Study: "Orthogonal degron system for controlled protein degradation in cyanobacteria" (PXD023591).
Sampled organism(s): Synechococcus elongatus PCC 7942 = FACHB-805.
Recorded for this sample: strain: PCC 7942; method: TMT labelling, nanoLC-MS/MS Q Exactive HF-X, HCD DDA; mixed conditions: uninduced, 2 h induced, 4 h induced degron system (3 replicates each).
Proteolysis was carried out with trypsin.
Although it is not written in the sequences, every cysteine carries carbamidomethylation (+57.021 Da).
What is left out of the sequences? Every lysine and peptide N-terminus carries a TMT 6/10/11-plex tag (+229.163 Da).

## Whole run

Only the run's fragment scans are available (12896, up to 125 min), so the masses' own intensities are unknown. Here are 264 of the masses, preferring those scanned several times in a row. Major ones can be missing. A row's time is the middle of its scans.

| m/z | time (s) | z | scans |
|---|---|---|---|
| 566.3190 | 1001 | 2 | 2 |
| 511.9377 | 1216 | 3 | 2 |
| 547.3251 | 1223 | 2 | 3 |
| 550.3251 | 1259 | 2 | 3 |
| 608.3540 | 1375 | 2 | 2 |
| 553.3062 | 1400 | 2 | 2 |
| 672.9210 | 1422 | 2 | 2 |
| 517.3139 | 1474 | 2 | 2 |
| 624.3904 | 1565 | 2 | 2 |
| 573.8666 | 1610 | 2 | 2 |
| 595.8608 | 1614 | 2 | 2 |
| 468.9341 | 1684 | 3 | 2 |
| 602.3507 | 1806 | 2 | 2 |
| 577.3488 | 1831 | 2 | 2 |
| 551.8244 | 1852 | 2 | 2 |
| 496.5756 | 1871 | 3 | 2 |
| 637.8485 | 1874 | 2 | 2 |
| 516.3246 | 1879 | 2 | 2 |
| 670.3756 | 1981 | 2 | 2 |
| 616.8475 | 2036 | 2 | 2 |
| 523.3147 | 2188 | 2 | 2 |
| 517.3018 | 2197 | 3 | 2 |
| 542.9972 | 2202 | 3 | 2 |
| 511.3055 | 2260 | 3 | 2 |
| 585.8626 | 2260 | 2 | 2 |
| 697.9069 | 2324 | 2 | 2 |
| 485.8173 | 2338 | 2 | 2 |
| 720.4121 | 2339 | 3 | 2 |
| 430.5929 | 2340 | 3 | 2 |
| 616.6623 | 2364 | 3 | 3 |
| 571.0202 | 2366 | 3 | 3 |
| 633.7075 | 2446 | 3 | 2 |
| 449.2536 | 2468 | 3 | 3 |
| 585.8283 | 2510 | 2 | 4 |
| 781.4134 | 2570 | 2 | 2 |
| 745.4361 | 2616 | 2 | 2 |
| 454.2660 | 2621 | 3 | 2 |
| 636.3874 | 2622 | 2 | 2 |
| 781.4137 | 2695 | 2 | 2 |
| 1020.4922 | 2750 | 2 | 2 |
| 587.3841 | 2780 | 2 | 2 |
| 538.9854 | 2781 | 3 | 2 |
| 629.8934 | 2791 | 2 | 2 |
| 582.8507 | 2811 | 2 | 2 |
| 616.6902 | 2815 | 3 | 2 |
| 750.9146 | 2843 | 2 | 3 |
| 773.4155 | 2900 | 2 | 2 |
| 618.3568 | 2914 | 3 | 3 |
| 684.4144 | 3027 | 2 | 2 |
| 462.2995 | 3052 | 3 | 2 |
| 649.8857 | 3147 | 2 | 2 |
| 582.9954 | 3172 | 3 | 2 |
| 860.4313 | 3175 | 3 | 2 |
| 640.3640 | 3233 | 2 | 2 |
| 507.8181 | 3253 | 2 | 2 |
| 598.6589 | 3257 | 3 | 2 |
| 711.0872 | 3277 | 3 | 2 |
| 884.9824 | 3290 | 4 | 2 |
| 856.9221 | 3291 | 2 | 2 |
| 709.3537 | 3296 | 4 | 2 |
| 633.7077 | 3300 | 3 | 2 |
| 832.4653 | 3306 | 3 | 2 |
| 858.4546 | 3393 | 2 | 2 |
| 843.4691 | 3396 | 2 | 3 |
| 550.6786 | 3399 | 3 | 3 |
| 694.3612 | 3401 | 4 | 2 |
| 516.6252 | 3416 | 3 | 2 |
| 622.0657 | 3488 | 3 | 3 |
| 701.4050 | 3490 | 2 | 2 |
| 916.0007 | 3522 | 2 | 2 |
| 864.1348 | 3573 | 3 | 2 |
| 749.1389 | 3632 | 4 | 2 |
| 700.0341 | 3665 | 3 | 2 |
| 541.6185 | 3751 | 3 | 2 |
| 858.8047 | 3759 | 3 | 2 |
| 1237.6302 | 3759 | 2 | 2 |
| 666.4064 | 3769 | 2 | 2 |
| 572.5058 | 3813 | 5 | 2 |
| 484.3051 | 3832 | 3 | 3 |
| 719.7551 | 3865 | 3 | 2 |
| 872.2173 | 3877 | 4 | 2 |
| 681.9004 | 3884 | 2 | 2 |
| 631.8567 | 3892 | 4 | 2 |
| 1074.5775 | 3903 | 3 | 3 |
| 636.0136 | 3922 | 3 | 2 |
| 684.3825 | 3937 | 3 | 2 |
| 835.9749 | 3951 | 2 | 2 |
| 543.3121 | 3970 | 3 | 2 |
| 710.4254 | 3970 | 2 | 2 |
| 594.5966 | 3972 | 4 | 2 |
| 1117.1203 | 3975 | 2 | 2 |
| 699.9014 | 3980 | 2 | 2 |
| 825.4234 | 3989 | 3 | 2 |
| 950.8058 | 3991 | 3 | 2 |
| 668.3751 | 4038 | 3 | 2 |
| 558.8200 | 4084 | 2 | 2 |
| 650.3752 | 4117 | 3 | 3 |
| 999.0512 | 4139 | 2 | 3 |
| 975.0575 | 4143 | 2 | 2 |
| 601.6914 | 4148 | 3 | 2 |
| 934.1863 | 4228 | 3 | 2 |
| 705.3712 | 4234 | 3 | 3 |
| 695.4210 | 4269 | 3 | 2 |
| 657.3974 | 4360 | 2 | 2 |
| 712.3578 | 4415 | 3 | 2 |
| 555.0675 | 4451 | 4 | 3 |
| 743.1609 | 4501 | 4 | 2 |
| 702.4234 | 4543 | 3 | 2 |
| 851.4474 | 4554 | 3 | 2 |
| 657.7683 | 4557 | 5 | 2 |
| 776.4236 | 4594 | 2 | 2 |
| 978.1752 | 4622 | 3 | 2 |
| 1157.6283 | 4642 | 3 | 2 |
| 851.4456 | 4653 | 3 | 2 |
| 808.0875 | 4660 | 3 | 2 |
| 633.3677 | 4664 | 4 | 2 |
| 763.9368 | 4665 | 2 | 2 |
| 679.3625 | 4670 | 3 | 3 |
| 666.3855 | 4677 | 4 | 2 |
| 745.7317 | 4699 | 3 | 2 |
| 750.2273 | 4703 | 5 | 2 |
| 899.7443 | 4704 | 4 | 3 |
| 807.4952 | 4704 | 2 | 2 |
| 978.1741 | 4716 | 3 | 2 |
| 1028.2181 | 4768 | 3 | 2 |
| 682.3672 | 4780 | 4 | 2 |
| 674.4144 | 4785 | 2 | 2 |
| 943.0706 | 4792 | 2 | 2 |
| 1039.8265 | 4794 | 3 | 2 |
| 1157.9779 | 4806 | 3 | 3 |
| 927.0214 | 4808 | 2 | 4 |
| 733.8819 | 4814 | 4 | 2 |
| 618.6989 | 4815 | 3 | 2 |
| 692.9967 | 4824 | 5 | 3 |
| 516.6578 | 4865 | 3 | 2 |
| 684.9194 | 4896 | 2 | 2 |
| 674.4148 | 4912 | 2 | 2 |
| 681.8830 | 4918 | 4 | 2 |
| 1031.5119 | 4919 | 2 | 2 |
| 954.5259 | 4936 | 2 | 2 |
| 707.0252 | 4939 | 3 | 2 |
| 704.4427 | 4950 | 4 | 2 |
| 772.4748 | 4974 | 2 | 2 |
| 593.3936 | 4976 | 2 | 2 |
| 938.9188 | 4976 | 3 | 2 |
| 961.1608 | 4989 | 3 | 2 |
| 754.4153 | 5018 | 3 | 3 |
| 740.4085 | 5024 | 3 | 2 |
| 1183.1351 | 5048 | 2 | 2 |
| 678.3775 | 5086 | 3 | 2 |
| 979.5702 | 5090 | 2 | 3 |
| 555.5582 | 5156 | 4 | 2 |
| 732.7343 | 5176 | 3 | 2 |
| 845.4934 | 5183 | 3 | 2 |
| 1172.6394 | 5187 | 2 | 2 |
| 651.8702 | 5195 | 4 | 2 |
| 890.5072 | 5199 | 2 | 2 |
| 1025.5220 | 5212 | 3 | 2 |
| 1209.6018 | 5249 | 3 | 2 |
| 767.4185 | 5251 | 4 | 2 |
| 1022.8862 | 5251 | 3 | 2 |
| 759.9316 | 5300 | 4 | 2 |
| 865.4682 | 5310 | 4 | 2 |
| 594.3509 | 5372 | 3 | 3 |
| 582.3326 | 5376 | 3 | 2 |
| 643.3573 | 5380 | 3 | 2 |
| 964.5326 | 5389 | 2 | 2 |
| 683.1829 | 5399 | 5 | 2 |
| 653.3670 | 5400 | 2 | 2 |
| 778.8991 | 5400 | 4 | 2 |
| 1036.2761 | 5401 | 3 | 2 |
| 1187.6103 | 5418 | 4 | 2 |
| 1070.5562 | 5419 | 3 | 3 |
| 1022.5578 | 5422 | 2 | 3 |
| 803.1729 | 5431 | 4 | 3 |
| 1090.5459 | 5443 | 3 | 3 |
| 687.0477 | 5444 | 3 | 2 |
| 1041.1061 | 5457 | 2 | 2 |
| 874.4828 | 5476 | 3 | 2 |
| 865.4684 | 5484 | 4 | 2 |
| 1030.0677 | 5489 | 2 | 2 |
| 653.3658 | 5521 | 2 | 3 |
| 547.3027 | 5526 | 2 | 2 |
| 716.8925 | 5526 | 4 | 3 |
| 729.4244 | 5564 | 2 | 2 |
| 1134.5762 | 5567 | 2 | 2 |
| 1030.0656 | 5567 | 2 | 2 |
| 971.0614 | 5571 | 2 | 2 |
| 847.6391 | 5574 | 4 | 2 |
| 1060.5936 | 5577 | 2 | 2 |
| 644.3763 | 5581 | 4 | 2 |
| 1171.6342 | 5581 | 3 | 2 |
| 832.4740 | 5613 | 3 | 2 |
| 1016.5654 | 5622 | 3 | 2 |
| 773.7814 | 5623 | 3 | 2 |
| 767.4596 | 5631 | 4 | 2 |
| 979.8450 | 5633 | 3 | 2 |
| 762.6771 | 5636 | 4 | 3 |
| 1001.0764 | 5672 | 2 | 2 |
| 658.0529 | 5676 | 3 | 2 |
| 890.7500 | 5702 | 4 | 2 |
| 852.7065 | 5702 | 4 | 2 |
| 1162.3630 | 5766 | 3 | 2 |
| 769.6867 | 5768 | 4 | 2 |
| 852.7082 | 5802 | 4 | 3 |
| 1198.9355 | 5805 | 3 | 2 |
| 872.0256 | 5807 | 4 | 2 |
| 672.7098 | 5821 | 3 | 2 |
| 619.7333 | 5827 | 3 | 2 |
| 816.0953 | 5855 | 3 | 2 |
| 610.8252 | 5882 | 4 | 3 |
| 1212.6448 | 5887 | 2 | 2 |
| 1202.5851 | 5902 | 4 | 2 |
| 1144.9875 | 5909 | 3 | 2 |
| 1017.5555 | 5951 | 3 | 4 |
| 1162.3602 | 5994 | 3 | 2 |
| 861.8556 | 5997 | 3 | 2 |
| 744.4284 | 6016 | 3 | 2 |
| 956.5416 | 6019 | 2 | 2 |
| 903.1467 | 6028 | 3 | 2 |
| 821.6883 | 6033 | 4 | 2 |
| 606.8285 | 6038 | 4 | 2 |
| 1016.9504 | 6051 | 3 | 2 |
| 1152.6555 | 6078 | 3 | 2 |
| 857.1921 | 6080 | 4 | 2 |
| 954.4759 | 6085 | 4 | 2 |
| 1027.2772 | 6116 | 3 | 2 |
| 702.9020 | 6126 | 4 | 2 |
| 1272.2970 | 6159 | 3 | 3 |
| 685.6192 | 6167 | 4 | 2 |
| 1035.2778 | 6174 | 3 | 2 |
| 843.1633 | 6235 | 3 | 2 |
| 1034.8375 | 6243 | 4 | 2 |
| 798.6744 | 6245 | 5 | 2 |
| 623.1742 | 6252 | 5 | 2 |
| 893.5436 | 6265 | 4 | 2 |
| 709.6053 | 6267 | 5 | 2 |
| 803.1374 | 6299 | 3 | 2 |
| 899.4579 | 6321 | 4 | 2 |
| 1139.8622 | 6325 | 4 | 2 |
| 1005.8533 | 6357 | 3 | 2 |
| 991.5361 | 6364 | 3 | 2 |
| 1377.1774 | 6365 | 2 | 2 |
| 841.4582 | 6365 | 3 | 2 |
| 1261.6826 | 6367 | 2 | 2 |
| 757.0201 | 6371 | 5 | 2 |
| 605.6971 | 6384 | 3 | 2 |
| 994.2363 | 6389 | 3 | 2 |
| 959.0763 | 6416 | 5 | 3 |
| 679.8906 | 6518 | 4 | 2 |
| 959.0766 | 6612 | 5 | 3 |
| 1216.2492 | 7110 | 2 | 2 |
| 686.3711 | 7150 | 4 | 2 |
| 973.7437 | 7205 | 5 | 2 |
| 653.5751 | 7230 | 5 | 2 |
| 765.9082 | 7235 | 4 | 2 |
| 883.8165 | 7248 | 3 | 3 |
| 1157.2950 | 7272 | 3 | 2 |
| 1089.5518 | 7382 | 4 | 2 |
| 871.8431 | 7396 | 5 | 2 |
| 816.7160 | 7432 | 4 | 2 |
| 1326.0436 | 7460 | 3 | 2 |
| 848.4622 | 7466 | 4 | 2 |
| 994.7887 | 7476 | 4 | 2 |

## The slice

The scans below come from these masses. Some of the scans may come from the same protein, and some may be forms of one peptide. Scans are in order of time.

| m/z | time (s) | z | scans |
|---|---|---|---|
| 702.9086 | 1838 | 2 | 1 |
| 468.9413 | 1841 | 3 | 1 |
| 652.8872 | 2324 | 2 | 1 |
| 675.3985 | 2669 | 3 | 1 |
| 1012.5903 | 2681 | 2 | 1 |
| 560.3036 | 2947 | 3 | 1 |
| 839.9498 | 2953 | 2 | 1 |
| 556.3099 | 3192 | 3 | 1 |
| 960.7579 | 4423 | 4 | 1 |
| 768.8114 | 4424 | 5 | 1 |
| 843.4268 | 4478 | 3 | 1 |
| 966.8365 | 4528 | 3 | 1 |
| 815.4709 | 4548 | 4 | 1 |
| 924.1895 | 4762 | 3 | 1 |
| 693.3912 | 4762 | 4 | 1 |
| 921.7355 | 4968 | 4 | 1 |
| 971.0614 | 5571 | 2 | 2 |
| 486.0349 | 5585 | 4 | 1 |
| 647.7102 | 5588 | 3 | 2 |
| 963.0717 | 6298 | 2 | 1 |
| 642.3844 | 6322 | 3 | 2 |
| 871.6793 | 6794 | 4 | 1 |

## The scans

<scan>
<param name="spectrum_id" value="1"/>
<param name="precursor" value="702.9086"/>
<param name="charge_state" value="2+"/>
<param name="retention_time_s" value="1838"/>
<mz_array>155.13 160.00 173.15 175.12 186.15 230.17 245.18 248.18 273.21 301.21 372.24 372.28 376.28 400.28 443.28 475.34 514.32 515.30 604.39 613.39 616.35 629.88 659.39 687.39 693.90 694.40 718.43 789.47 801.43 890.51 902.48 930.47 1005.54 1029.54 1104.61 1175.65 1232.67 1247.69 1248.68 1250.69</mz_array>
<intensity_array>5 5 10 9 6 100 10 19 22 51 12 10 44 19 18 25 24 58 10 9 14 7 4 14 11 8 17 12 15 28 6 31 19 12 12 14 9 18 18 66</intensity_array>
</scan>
Matches:
1) AVDTANEVK [99%]
Protein: Large ribosomal subunit protein uL22 (rplV, Q31L12)
Matched peaks:
* 230.17 = intact tag
* 515.30 = b3+
* 301.21 = b1+
* 376.28 = y1+
* 930.47 = b7+
* 890.51 = y6+
* 475.34 = y2+
* 273.21 = a1+
* 400.28 = b2+
* 1005.54 = y7+
* 718.43 = y4+
* 801.43 = b6+
* 687.39 = b5+
* 616.35 = b4+
* 1104.61 = y8+
* 1029.54 = b8+
* 789.47 = y5+
* 693.90 = p-H2O++
* 372.28 = a2+
* 604.39 = y3+
* 694.40 = p-NH3++
* 902.48 = a7+
* 659.39 = a5+

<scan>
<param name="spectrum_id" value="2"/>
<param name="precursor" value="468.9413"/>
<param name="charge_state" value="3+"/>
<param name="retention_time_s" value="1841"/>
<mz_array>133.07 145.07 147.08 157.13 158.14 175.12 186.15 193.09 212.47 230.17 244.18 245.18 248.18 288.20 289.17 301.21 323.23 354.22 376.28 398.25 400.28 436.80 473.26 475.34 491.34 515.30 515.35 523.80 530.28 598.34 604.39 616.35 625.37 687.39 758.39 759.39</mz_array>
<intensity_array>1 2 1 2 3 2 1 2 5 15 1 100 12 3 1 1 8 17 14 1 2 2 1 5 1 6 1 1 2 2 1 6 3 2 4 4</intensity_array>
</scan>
Same neutral mass as scan 1, in a different charge state and at about the same time. Shared peaks include that scan's b1+, b2+, b3+, b4+, b5+, y1+, y2+ and y3+.
Matches:
1) AVDTANEVK [99%]
Protein: Large ribosomal subunit protein uL22 (rplV, Q31L12)
Matched peaks:
* 230.17 = intact tag
* 376.28 = y1+
* 515.30 = b3+
* 616.35 = b4+
* 475.34 = y2+
* 687.39 = b5+
* 598.34 = b4-H2O+
* 400.28 = b2+
* 604.39 = y3+
* 301.21 = b1+

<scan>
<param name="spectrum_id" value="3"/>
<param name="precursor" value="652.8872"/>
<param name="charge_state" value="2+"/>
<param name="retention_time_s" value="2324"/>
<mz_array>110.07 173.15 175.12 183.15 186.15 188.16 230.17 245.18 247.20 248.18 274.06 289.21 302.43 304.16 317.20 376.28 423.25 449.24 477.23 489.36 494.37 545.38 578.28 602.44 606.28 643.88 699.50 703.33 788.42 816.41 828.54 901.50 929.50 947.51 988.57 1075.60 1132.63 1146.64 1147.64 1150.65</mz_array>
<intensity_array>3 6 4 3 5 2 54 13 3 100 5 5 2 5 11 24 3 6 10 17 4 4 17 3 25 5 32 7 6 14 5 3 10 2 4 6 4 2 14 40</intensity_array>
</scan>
Matches:
1) SCEPILK [99%]
Protein: Large ribosomal subunit protein uL22 (rplV, Q31L12)
Matched peaks:
* 230.17 = intact tag
* 699.50 = y4+
* 606.28 = b3+
* 376.28 = y1+
* 489.36 = y2+
* 578.28 = a3+
* 816.41 = b5+
* 317.20 = b1+
* 477.23 = b2+
* 929.50 = b6+
* 703.33 = b4+
* 449.24 = a2+
* 788.42 = a5+
* 289.21 = a1+
* 643.88 = p-H2O++
* 828.54 = y5+
* 988.57 = y6+
* 901.50 = a6+
* 602.44 = y3+

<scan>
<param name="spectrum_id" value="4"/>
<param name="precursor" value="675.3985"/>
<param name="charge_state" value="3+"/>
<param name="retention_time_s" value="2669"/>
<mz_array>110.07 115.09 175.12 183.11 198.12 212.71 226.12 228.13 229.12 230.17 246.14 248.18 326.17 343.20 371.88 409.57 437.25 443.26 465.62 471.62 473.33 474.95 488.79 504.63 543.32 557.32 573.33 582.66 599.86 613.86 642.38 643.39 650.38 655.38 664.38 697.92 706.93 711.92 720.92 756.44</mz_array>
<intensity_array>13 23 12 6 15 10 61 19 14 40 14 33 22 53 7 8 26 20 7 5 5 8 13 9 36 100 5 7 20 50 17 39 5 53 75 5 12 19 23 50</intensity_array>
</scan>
Matches:
1) KQTCHITIAVAPQV [99%]
Protein: Large ribosomal subunit protein uL22 (rplV, Q31L12)
Matched peaks:
* 557.32 = b5++
* 664.38 = b7++
* 226.12 = internal PQ
* 655.38 = b7-H2O++
* 343.20 = y3+
* 613.86 = b6++
* 756.44 = b9++
* 230.17 = intact tag
* 720.92 = b8++
* 326.17 = y3-NH3+
* 711.92 = b8-H2O++
* 228.13 = y2-H2O+
* 198.12 = internal PQ-CO
* 229.12 = y2-NH3+
* 246.14 = y2+
* 488.79 = b4++
* 110.07 = Imm-H

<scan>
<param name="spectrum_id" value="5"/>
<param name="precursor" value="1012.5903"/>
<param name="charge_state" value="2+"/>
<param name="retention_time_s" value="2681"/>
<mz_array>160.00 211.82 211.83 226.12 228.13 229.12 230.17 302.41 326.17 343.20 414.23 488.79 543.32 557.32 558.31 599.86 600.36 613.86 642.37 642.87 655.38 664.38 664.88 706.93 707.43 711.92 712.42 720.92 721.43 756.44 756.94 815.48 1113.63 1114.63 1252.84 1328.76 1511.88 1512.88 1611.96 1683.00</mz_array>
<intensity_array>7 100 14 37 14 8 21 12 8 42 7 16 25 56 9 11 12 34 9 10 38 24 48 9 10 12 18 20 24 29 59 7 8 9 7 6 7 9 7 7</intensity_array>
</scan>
Same neutral mass as scan 4, in a different charge state and at about the same time. The peaks in common include that scan's b7++, b8++, b9++ and y3+.
Matches:
1) KQTCHITIAVAPQV [90%]
Protein: Large ribosomal subunit protein uL22 (rplV, Q31L12)
Matched peaks:
* 343.20 = y3+
* 655.38 = b7-H2O++
* 756.44 = b9++
* 664.38 = b7++
* 721.43 = b8++ iso1
* 230.17 = intact tag
* 720.92 = b8++
* 712.42 = b8-H2O++ iso1
* 228.13 = y2-H2O+
* 711.92 = b8-H2O++
* 1114.63 = b5+ iso1
* 1512.88 = b9+ iso1
* 326.17 = y3-NH3+
* 1113.63 = b5+
* 229.12 = y2-NH3+
* 1511.88 = b9+
* 414.23 = y4+

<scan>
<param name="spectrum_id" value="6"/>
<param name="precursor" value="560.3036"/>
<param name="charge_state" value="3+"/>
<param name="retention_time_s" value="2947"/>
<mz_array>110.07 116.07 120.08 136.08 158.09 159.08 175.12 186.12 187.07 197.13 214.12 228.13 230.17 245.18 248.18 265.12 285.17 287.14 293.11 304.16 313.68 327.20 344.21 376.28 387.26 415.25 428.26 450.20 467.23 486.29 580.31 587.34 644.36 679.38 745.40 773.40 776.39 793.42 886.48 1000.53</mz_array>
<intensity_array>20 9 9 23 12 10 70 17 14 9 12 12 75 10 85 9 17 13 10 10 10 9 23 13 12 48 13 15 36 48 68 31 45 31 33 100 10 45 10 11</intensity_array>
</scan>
Matches:
1) NAATGEINVIYER [99%]
Protein: Ribosome hibernation promoting factor (hpf, Q31KN7)
Matched peaks:
* 773.40 = b6+
* 230.17 = intact tag
* 175.12 = y1+
* 580.31 = y4+
* 415.25 = b2+
* 486.29 = b3+
* 644.36 = b5+
* 793.42 = y6+
* 467.23 = y3+
* 745.40 = a6+
* 587.34 = b4+
* 679.38 = y5+
* 136.08 = Imm-Y
* 344.21 = b1+
* 186.12 = internal NV-CO
* 450.20 = y3-NH3+
* 187.07 = internal GE
* 287.14 = y2-NH3+
* 214.12 = internal NV
* 158.09 = y1-NH3+
* 228.13 = internal IN
* 387.26 = a2+
* 1000.53 = b8+
* 776.39 = y6-NH3+
* 886.48 = b7+
* 293.11 = internal YE
* 304.16 = y2+
* 159.08 = internal TG
* 327.20 = internal INV
* 265.12 = internal YE-CO

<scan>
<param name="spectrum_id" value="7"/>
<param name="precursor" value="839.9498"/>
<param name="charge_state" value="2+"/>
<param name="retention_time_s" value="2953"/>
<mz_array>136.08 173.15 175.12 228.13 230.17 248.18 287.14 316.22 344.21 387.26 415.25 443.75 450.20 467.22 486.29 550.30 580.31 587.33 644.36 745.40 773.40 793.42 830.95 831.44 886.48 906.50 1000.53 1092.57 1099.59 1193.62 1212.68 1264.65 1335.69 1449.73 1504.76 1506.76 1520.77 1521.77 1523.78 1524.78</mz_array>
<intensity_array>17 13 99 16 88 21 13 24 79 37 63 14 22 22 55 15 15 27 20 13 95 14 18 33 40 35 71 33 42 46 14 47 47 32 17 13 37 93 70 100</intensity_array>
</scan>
The same neutral mass as scan 6, in a different charge state and at about the same time. The peaks in common include scan 6's b5+, b6+, b7+, b8+, y1+, y3+, y4+ and y6+.
Matches:
1) NAATGEINVIYER [99%]
Protein: Ribosome hibernation promoting factor (hpf, Q31KN7)
Matched peaks:
* 175.12 = y1+
* 773.40 = b6+
* 230.17 = intact tag
* 344.21 = b1+
* 1000.53 = b8+
* 415.25 = b2+
* 486.29 = b3+
* 1264.65 = y11+
* 1335.69 = y12+
* 1193.62 = y10+
* 1099.59 = b9+
* 886.48 = b7+
* 387.26 = a2+
* 906.50 = y7+
* 831.44 = p-NH3++
* 1092.57 = y9+
* 587.33 = b4+
* 316.22 = a1+
* 467.22 = y3+
* 450.20 = y3-NH3+
* 644.36 = b5+
* 830.95 = p-H2O++
* 136.08 = Imm-Y
* 228.13 = internal IN
* 580.31 = y4+
* 793.42 = y6+
* 1212.68 = b10+
* 287.14 = y2-NH3+
* 745.40 = a6+

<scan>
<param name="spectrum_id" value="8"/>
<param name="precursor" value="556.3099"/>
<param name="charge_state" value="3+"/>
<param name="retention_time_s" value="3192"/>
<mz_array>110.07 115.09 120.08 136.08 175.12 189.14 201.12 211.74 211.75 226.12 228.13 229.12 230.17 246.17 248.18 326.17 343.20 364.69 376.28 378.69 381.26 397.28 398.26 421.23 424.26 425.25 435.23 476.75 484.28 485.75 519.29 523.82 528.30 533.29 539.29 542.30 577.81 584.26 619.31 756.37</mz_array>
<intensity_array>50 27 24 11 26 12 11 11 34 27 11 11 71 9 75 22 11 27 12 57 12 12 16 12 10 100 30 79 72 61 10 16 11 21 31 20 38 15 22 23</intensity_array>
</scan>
Against scan 5, this peptide measures about 357.26 Da lighter. Recurring here: scan 5's y3+. Shifted by that mass, divided by the ion's charge: scan 5's b5+ to 756.37 (b4+ here), b7++ to 485.75 (b6++ here), b8++ to 542.30 (b7++ here), b9++ to 577.81 (b8++ here).
Matches:
1) QTCHITIAVAPQV [99%]
Protein: Large ribosomal subunit protein uL22 (rplV, Q31L12)
Matched peaks:
* 476.75 = b6-H2O++
* 230.17 = intact tag
* 485.75 = b6++
* 378.69 = b4++
* 110.07 = Imm-H
* 577.81 = b8++
* 435.23 = b5++
* 756.37 = b4+
* 326.17 = y3-NH3+
* 619.31 = b3+
* 533.29 = b7-H2O++
* 542.30 = b7++
* 343.20 = y3+
* 228.13 = y2-H2O+
* 229.12 = y2-NH3+

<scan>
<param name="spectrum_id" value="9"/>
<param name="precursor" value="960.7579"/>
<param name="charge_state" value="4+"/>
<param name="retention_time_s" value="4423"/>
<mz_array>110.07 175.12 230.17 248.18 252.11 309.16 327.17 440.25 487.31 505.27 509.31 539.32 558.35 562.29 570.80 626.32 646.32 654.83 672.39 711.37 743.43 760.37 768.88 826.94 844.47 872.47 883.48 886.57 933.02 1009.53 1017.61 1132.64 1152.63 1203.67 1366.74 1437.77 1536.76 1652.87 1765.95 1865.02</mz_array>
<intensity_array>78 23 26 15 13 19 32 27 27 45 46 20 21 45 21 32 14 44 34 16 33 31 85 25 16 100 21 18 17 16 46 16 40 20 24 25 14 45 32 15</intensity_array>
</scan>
Matches:
1) SAVANAEHNQGLDPTQLVISQAYADMGPSLKR [99%]
Protein: Large ribosomal subunit protein uL22 (rplV, Q31L12)
Matched peaks:
* 872.47 = b7+
* 768.88 = b13++
* 110.07 = Imm-H
* 1017.61 = y7+
* 509.31 = y7++
* 562.29 = b9++
* 1652.87 = y13+
* 505.27 = b8++
* 654.83 = b11++
* 1152.63 = y19++
* 672.39 = b5+
* 743.43 = b6+
* 327.17 = internal PTQ
* 1765.95 = y14+
* 626.32 = b10++
* 760.37 = b13-NH3++
* 440.25 = internal PTQL
* 487.31 = b3+
* 230.17 = intact tag
* 826.94 = y13++
* 1437.77 = y11+
* 1366.74 = y10+
* 175.12 = y1+
* 883.48 = y14++
* 558.35 = b4+
* 1203.67 = y9+
* 539.32 = internal PTQLV
* 309.16 = internal PTQ-H2O
* 886.57 = y6+
* 933.02 = y15++
* 1132.64 = y8+
* 1009.53 = b8+
* 711.37 = b12++
* 844.47 = a7+
* 1865.02 = y15+
* 1536.76 = b13+
* 646.32 = b11-NH3++
* 252.11 = internal HN

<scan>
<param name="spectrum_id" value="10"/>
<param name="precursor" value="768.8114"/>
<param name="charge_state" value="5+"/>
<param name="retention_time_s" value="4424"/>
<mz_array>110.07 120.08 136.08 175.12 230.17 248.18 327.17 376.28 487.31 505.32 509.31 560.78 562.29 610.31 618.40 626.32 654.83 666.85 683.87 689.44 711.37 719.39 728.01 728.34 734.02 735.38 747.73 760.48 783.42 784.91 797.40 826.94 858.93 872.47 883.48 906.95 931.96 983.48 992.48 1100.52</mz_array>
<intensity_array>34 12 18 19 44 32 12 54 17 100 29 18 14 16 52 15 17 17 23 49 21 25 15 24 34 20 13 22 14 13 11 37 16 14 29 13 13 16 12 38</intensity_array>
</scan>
The same neutral mass as scan 9, at another charge and at about the same time. Shared peaks include scan 9's b9++, b10++, b11++, b12++, y1+, y7++, y13++ and y14++.
Matches:
1) SAVANAEHNQGLDPTQLVISQAYADMGPSLKR [90%]
Protein: Large ribosomal subunit protein uL22 (rplV, Q31L12)
Matched peaks:
* 230.17 = intact tag
* 826.94 = y13++
* 110.07 = Imm-H
* 883.48 = y14++
* 509.31 = y7++
* 719.39 = y11++
* 683.87 = y10++
* 711.37 = b12++
* 175.12 = y1+
* 136.08 = Imm-Y
* 487.31 = b3+
* 654.83 = b11++
* 858.93 = b15-H2O++
* 626.32 = b10++
* 872.47 = b7+
* 562.29 = b9++
* 783.42 = y12++
* 931.96 = b16++
* 327.17 = internal PTQ

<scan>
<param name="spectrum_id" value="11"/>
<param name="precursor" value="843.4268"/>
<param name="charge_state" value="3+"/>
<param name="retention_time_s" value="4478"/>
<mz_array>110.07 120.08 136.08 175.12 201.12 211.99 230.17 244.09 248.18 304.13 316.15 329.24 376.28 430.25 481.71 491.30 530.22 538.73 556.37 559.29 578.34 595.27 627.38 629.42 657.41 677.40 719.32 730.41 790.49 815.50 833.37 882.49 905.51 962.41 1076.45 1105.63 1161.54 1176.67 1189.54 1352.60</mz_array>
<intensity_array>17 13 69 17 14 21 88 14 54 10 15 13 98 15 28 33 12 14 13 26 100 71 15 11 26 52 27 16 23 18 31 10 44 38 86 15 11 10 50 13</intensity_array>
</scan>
Matches:
1) AEECNENLYASIDLVSDK [99%]
Protein: Ribosome hibernation promoting factor (hpf, Q31KN7)
Matched peaks:
* 578.34 = y3+
* 376.28 = y1+
* 230.17 = intact tag
* 1076.45 = b7+
* 136.08 = Imm-Y
* 677.40 = y4+
* 1189.54 = b8+
* 905.51 = y6+
* 962.41 = b6+
* 491.30 = y2+
* 833.37 = b5+
* 719.32 = b4+
* 559.29 = b3+
* 790.49 = y5+
* 316.15 = internal SID
* 1105.63 = y8+
* 430.25 = b2+
* 201.12 = internal SI
* 244.09 = internal NE
* 1352.60 = b9+
* 1161.54 = a8+
* 1176.67 = y9+

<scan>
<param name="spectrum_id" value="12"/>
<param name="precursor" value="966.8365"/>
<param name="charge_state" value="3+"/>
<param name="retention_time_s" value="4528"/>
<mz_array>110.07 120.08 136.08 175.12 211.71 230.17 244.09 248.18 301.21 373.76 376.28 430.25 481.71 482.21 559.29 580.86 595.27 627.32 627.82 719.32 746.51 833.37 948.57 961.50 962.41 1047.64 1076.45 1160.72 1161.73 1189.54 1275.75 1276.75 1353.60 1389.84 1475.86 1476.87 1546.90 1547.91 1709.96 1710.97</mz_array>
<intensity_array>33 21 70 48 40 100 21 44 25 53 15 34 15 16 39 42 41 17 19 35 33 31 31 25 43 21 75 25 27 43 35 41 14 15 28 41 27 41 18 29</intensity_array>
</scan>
Relative to scan 11, this peptide measures about 370.23 Da heavier. Recurring here: scan 11's b2+, b3+, b4+, b5+, b6+, b7+ and b8+. Moved by the same mass: that scan's y1+ to 746.51 (y4+ here), y3+ to 948.57 (y6+ here), y4+ to 1047.64 (y7+ here), y5+ to 1160.72 (y8+ here), y6+ to 1275.75 (y9+ here).
Matches:
1) AEECNENLYASIDLVSDKITR [99%]
Protein: Ribosome hibernation promoting factor (hpf, Q31KN7)
Matched peaks:
* 230.17 = intact tag
* 1076.45 = b7+
* 136.08 = Imm-Y
* 373.76 = y4++
* 175.12 = y1+
* 1189.54 = b8+
* 962.41 = b6+
* 580.86 = y8++
* 1547.91 = y12+ iso1
* 1276.75 = y9+ iso1
* 1476.87 = y11+ iso1
* 559.29 = b3+
* 1275.75 = y9+
* 719.32 = b4+
* 430.25 = b2+
* 746.51 = y4+
* 833.37 = b5+
* 948.57 = y6+
* 1710.97 = y13+ iso1
* 1475.86 = y11+
* 1546.90 = y12+
* 1161.73 = y8+ iso1
* 1160.72 = y8+
* 301.21 = b1+
* 244.09 = internal NE
* 1047.64 = y7+
* 1709.96 = y13+

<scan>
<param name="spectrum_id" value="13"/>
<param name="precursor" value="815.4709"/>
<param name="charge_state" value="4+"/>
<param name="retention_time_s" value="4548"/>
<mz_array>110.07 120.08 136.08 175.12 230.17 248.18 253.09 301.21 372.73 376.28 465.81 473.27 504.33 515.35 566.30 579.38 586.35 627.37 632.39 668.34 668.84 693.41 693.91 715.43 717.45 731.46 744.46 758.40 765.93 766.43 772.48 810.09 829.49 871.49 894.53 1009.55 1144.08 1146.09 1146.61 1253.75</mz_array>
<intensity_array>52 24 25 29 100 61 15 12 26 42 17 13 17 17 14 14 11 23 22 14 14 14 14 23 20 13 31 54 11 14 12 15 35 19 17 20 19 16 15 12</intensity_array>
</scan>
Matches:
1) MKLVVQGTNIDVTAAIHDYVQQK [99%]
Protein: Ribosome hibernation promoting factor (hpf, Q31KN7)
Matched peaks:
* 230.17 = intact tag
* 110.07 = Imm-H
* 376.28 = y1+
* 829.49 = b11++
* 136.08 = Imm-Y
* 715.43 = b9++
* 632.39 = y3+
* 1009.55 = y6+
* 894.53 = y5+
* 515.35 = b5++
* 504.33 = y2+
* 465.81 = b4++
* 1146.61 = y7+
* 579.38 = b6++
* 731.46 = y4+

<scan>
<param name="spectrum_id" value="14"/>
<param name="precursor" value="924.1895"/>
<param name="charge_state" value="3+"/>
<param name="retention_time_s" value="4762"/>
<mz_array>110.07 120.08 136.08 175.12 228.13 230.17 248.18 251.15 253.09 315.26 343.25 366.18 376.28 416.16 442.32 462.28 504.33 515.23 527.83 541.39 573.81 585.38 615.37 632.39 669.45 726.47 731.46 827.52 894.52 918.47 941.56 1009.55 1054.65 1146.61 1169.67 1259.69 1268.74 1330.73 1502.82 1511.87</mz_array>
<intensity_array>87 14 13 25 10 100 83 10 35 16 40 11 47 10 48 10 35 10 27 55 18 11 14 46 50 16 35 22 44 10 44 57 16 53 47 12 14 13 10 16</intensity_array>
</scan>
Relative to scan 13, this peptide measures about 488.31 Da lighter. Recurring here: that scan's y1+, y2+, y3+, y4+, y5+, y6+ and y7+.
Matches:
1) LVVQGTNIDVTAAIHDYVQQK [99%]
Protein: Ribosome hibernation promoting factor (hpf, Q31KN7)
Matched peaks:
* 230.17 = intact tag
* 110.07 = Imm-H
* 1009.55 = y6+
* 541.39 = b3+
* 1146.61 = y7+
* 669.45 = b4+
* 442.32 = b2+
* 1169.67 = b9+
* 376.28 = y1+
* 632.39 = y3+
* 941.56 = b7+
* 894.52 = y5+
* 343.25 = b1+
* 504.33 = y2+
* 253.09 = internal HD
* 731.46 = y4+
* 827.52 = b6+
* 573.81 = y7++
* 1054.65 = b8+
* 1511.87 = b13+
* 726.47 = b5+
* 315.26 = a1+
* 615.37 = y3-NH3+
* 1268.74 = b10+
* 136.08 = Imm-Y
* 1330.73 = y9+
* 1259.69 = y8+
* 366.18 = internal IHD
* 416.16 = internal HDY
* 251.15 = internal IH
* 1502.82 = y11+
* 228.13 = internal VQ
* 515.23 = internal HDYV

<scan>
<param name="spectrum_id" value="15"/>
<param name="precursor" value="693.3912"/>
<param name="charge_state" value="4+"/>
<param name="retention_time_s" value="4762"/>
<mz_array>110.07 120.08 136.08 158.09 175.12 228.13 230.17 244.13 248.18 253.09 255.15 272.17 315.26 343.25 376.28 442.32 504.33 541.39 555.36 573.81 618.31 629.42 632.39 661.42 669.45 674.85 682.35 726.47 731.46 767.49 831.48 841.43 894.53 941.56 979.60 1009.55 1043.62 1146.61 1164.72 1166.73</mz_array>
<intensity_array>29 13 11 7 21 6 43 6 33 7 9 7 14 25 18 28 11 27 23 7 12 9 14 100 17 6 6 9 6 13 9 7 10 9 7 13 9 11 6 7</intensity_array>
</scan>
The same neutral mass as scan 14, at another charge and at about the same time. Shared peaks include that scan's y1+, y2+, y3+, y4+, y5+, y6+, y7+ and y7++.
Matches:
1) LVVQGTNIDVTAAIHDYVQQK [99%]
Protein: Ribosome hibernation promoting factor (hpf, Q31KN7)
Matched peaks:
* 230.17 = intact tag
* 110.07 = Imm-H
* 442.32 = b2+
* 541.39 = b3+
* 343.25 = b1+
* 376.28 = y1+
* 669.45 = b4+
* 632.39 = y3+
* 315.26 = a1+
* 1009.55 = y6+
* 1146.61 = y7+
* 136.08 = Imm-Y
* 504.33 = y2+
* 894.53 = y5+
* 726.47 = b5+
* 941.56 = b7+
* 253.09 = internal HD
* 573.81 = y7++
* 731.46 = y4+
* 228.13 = internal VQ
* 244.13 = internal TAA

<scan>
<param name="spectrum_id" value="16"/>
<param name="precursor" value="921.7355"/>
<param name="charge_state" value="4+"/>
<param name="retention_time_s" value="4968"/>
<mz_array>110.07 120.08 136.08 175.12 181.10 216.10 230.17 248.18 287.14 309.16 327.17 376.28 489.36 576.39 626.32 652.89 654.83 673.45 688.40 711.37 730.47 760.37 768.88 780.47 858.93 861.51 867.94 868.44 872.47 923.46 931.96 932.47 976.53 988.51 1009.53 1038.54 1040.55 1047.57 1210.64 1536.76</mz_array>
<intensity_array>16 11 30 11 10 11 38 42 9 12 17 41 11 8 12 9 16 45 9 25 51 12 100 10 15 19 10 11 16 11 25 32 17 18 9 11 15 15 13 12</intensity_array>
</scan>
Relative to scan 9, this peptide measures about 156.09 Da lighter. Recurring here: scan 9's b7+, b8+, b10++, b11++, b12++, b13+ and b13++. Shifted by that mass: scan 9's y6+ to 730.47 (y5+ here), y7+ to 861.51 (y6+ here), y8+ to 976.53 (y7+ here), y9+ to 1047.57 (y8+ here), y10+ to 1210.64 (y9+ here).
Matches:
1) SAVANAEHNQGLDPTQLVISQAYADMGPSLK [99%]
Protein: Large ribosomal subunit protein uL22 (rplV, Q31L12)
Matched peaks:
* 768.88 = b13++
* 730.47 = y5+
* 673.45 = y4+
* 376.28 = y1+
* 230.17 = intact tag
* 932.47 = b16++ iso1
* 136.08 = Imm-Y
* 711.37 = b12++
* 931.96 = b16++
* 861.51 = y6+
* 988.51 = b17++
* 976.53 = y7+
* 327.17 = internal PTQ
* 110.07 = Imm-H
* 654.83 = b11++
* 872.47 = b7+
* 1047.57 = y8+
* 858.93 = b15-H2O++
* 1210.64 = y9+
* 1536.76 = b13+
* 309.16 = internal PTQ-H2O
* 760.37 = b13-NH3++
* 626.32 = b10++
* 216.10 = internal SQ
* 868.44 = b15++ iso1
* 489.36 = y2+
* 867.94 = b15++
* 287.14 = internal SQA
* 1009.53 = b8+
* 576.39 = y3+

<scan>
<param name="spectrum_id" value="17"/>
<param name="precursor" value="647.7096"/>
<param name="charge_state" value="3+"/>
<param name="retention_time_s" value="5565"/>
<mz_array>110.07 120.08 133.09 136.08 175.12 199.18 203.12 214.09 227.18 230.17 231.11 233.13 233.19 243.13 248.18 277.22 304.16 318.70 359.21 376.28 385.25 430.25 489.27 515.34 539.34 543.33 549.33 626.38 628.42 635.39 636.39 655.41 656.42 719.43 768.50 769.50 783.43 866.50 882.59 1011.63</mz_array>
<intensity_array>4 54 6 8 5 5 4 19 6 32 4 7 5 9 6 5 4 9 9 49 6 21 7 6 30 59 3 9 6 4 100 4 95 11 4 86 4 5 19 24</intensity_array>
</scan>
Matches:
1) EALILLEFM(ox)PYK [99%]
Protein: Large ribosomal subunit protein uL22 (rplV, Q31L12)
Matched peaks:
* 636.39 = y3+
* 656.42 = b4+
* 769.50 = b5+
* 543.33 = b3+
* 120.08 = Imm-F
* 376.28 = y1+
* 230.17 = intact tag
* 539.34 = y2+
* 1011.63 = b7+
* 430.25 = b2+
* 882.59 = b6+
* 719.43 = y4-CH4SO+
* 626.38 = p-CH4SO+++
* 243.13 = internal LE
* 318.70 = y3++
* 359.21 = b1+
* 136.08 = Imm-Y
* 628.42 = a4+
* 515.34 = a3+
* 227.18 = internal LI
* 866.50 = y5-CH4SO+
* 199.18 = internal LI-CO
* 783.43 = y4+

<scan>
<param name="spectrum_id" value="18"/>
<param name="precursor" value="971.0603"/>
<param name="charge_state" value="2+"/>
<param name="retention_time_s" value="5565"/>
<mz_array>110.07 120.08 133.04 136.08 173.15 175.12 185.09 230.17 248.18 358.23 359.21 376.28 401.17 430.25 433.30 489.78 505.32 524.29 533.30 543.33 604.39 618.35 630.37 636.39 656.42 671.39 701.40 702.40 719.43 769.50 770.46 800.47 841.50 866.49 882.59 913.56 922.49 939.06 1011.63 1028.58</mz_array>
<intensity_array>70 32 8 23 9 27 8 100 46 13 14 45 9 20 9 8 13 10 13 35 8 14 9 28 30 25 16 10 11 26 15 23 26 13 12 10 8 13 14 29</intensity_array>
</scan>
Same neutral mass as scan 17, at another charge and at about the same time. Recurring here: that scan's b2+, b3+, b4+, b5+, b6+, b7+, y1+ and y3+.
Matches:
1) EALILLEFM(ox)PYK [99%]
Protein: Large ribosomal subunit protein uL22 (rplV, Q31L12)
Matched peaks:
* 230.17 = intact tag
* 376.28 = y1+
* 543.33 = b3+
* 120.08 = Imm-F
* 656.42 = b4+
* 636.39 = y3+
* 769.50 = b5+
* 136.08 = Imm-Y
* 430.25 = b2+
* 359.21 = b1+
* 1011.63 = b7+
* 939.06 = p-CH4SO++
* 882.59 = b6+
* 719.43 = y4-CH4SO+
Likely interfering peptide: VTAEAVLDPSTDEVLAEAGQDINEDLANRIEK (4+, m/z 971.76): y2+ 505.32, b4+ 630.37, b5+ 701.40, b6+ 800.47, b7+ 913.56, b8+ 1028.58

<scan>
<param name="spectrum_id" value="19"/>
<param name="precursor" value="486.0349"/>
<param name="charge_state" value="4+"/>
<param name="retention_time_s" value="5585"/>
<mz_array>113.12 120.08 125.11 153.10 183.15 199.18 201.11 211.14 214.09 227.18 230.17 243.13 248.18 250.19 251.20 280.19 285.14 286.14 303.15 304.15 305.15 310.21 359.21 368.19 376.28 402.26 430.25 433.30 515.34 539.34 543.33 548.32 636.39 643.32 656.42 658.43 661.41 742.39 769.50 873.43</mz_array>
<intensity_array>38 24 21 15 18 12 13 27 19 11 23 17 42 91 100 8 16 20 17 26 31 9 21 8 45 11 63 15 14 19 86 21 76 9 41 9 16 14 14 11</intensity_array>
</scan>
Same neutral mass as scan 17, at another charge and at about the same time. The peaks in common include scan 17's b1+, b2+, b3+, b4+, b5+, y1+, y2+ and y3+.
Matches:
1) EALILLEFM(ox)PYK [99%]
Protein: Large ribosomal subunit protein uL22 (rplV, Q31L12)
Matched peaks:
* 543.33 = b3+
* 636.39 = y3+
* 430.25 = b2+
* 376.28 = y1+
* 656.42 = b4+
* 120.08 = Imm-F
* 230.17 = intact tag
* 359.21 = b1+
* 539.34 = y2+
* 515.34 = a3+
* 769.50 = b5+
* 402.26 = a2+

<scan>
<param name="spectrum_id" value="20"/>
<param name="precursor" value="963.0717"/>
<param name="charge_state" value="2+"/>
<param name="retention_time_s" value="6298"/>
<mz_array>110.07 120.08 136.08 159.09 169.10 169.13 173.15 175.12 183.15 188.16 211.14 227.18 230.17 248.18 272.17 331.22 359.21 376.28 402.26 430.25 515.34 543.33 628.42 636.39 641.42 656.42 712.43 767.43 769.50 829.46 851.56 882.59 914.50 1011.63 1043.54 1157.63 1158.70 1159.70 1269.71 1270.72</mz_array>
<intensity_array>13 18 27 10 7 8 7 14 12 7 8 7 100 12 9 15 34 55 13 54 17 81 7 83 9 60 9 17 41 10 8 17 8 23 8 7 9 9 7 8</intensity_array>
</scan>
Compared with scan 18, this peptide measures about 15.98 Da lighter. The peaks in common include scan 18's b2+, b3+, b4+, b5+, b6+, b7+, y1+ and y3+.
Matches:
1) EALILLEFMPYK [99%]
Protein: Large ribosomal subunit protein uL22 (rplV, Q31L12)
Matched peaks:
* 230.17 = intact tag
* 636.39 = y3+
* 543.33 = b3+
* 656.42 = b4+
* 376.28 = y1+
* 430.25 = b2+
* 769.50 = b5+
* 359.21 = b1+
* 136.08 = Imm-Y
* 1011.63 = b7+
* 120.08 = Imm-F
* 882.59 = b6+
* 767.43 = y4+
* 515.34 = a3+
* 331.22 = a1+
* 402.26 = a2+
* 1159.70 = b8+ iso1
* 1158.70 = b8+
* 914.50 = y5+
* 1043.54 = y6+
* 1270.72 = y8+ iso1
* 227.18 = internal LI
* 1269.71 = y8+
* 628.42 = a4+

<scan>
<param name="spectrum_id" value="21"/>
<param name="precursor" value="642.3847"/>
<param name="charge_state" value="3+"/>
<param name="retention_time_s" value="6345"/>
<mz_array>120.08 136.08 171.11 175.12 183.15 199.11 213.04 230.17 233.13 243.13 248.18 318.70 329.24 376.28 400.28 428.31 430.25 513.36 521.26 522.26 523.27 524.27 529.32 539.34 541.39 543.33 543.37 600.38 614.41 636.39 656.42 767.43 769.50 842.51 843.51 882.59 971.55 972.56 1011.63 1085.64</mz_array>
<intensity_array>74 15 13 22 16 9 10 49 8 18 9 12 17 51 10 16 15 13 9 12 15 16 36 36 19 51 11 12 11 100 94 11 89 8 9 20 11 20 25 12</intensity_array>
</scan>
Same neutral mass as scan 20, in a different charge state. Shared peaks include scan 20's b3+, b4+, b5+, b6+, b7+, y1+, y3+ and y4+.
Matches:
1) EALILLEFMPYK [90%]
Protein: Large ribosomal subunit protein uL22 (rplV, Q31L12)
Matched peaks:
* 636.39 = y3+
* 656.42 = b4+
* 769.50 = b5+
* 120.08 = Imm-F
* 543.33 = b3+
* 376.28 = y1+
* 230.17 = intact tag
* 539.34 = y2+
* 1011.63 = b7+
* 882.59 = b6+
* 243.13 = internal LE
* 430.25 = b2+
* 136.08 = Imm-Y
* 318.70 = y3++
* 767.43 = y4+

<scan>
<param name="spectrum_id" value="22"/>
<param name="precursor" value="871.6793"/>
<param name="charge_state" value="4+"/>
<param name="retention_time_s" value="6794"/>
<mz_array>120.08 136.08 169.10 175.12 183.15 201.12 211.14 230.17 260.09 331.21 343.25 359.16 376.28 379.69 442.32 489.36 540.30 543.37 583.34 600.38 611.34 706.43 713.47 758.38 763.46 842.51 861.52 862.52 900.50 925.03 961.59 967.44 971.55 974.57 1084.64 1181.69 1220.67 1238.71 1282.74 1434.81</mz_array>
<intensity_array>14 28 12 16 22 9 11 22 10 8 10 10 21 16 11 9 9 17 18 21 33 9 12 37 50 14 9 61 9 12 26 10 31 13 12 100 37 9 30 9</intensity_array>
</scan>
Matches:
1) YFAM(ox)PAMTVEDALAQLQLVDHDFYM(ox)FR [35%]
2) YFAM(ox)PAM(ox)TVEDALAQLQLVDHDFYMFR [25%]
These differ only in where the modification sits.
Protein: Ribosome hibernation promoting factor (hpf, Q31KN7), if the peptide is right
Matched peaks, assuming the first:
* 758.38 = b4+
* 611.34 = b3+
* 136.08 = Imm-Y
* 230.17 = intact tag
* 583.34 = a3+
* 175.12 = y1+
* 120.08 = Imm-F
* 967.44 = y7-CH4SO+
* 540.30 = b2+

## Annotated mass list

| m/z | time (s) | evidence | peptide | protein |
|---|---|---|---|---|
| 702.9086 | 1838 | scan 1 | AVDTANEVK | rplV |
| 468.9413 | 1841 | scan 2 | AVDTANEVK | rplV |
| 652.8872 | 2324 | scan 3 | SCEPILK | rplV |
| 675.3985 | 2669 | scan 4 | KQTCHITIAVAPQV | rplV |
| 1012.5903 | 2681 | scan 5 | KQTCHITIAVAPQV | rplV |
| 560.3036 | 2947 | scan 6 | NAATGEINVIYER | hpf |
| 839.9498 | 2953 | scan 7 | NAATGEINVIYER | hpf |
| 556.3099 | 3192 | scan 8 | QTCHITIAVAPQV | rplV |
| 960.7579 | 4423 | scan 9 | SAVANAEHNQGLDPTQLVISQAYADMGPSLKR | rplV |
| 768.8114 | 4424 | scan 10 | SAVANAEHNQGLDPTQLVISQAYADMGPSLKR | rplV |
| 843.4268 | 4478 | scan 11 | AEECNENLYASIDLVSDK | hpf |
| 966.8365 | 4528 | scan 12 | AEECNENLYASIDLVSDKITR | hpf |
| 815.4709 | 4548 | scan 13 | MKLVVQGTNIDVTAAIHDYVQQK | hpf |
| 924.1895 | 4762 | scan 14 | LVVQGTNIDVTAAIHDYVQQK | hpf |
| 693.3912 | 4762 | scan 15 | LVVQGTNIDVTAAIHDYVQQK | hpf |
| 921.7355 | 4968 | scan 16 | SAVANAEHNQGLDPTQLVISQAYADMGPSLK | rplV |
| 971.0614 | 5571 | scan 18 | EALILLEFM(ox)PYK | rplV |
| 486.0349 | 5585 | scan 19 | EALILLEFM(ox)PYK | rplV |
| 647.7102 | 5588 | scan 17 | EALILLEFM(ox)PYK | rplV |
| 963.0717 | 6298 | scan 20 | EALILLEFMPYK | rplV |
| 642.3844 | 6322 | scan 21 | EALILLEFMPYK | rplV |
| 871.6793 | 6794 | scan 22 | YFAM(ox)PAMTVEDALAQLQLVDHDFYM(ox)FR (only a guess) | hpf, if the peptide is right |

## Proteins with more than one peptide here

- Scans 1, 2, 3, 4, 5, 8, 9, 10, 16, 17, 18, 19, 20 and 21: 7 peptides of Large ribosomal subunit protein uL22 (rplV, Q31L12). These scans cover residues 2-10, 37-55, 59-90 and 104-117 of its 117 residues.
- Scans 6, 7, 11, 12, 13, 14 and 15: 5 peptides of Ribosome hibernation promoting factor (hpf, Q31KN7). These scans cover residues 1-23, 69-89 and 167-179 of its 207 residues. Scan 22 may belong here too.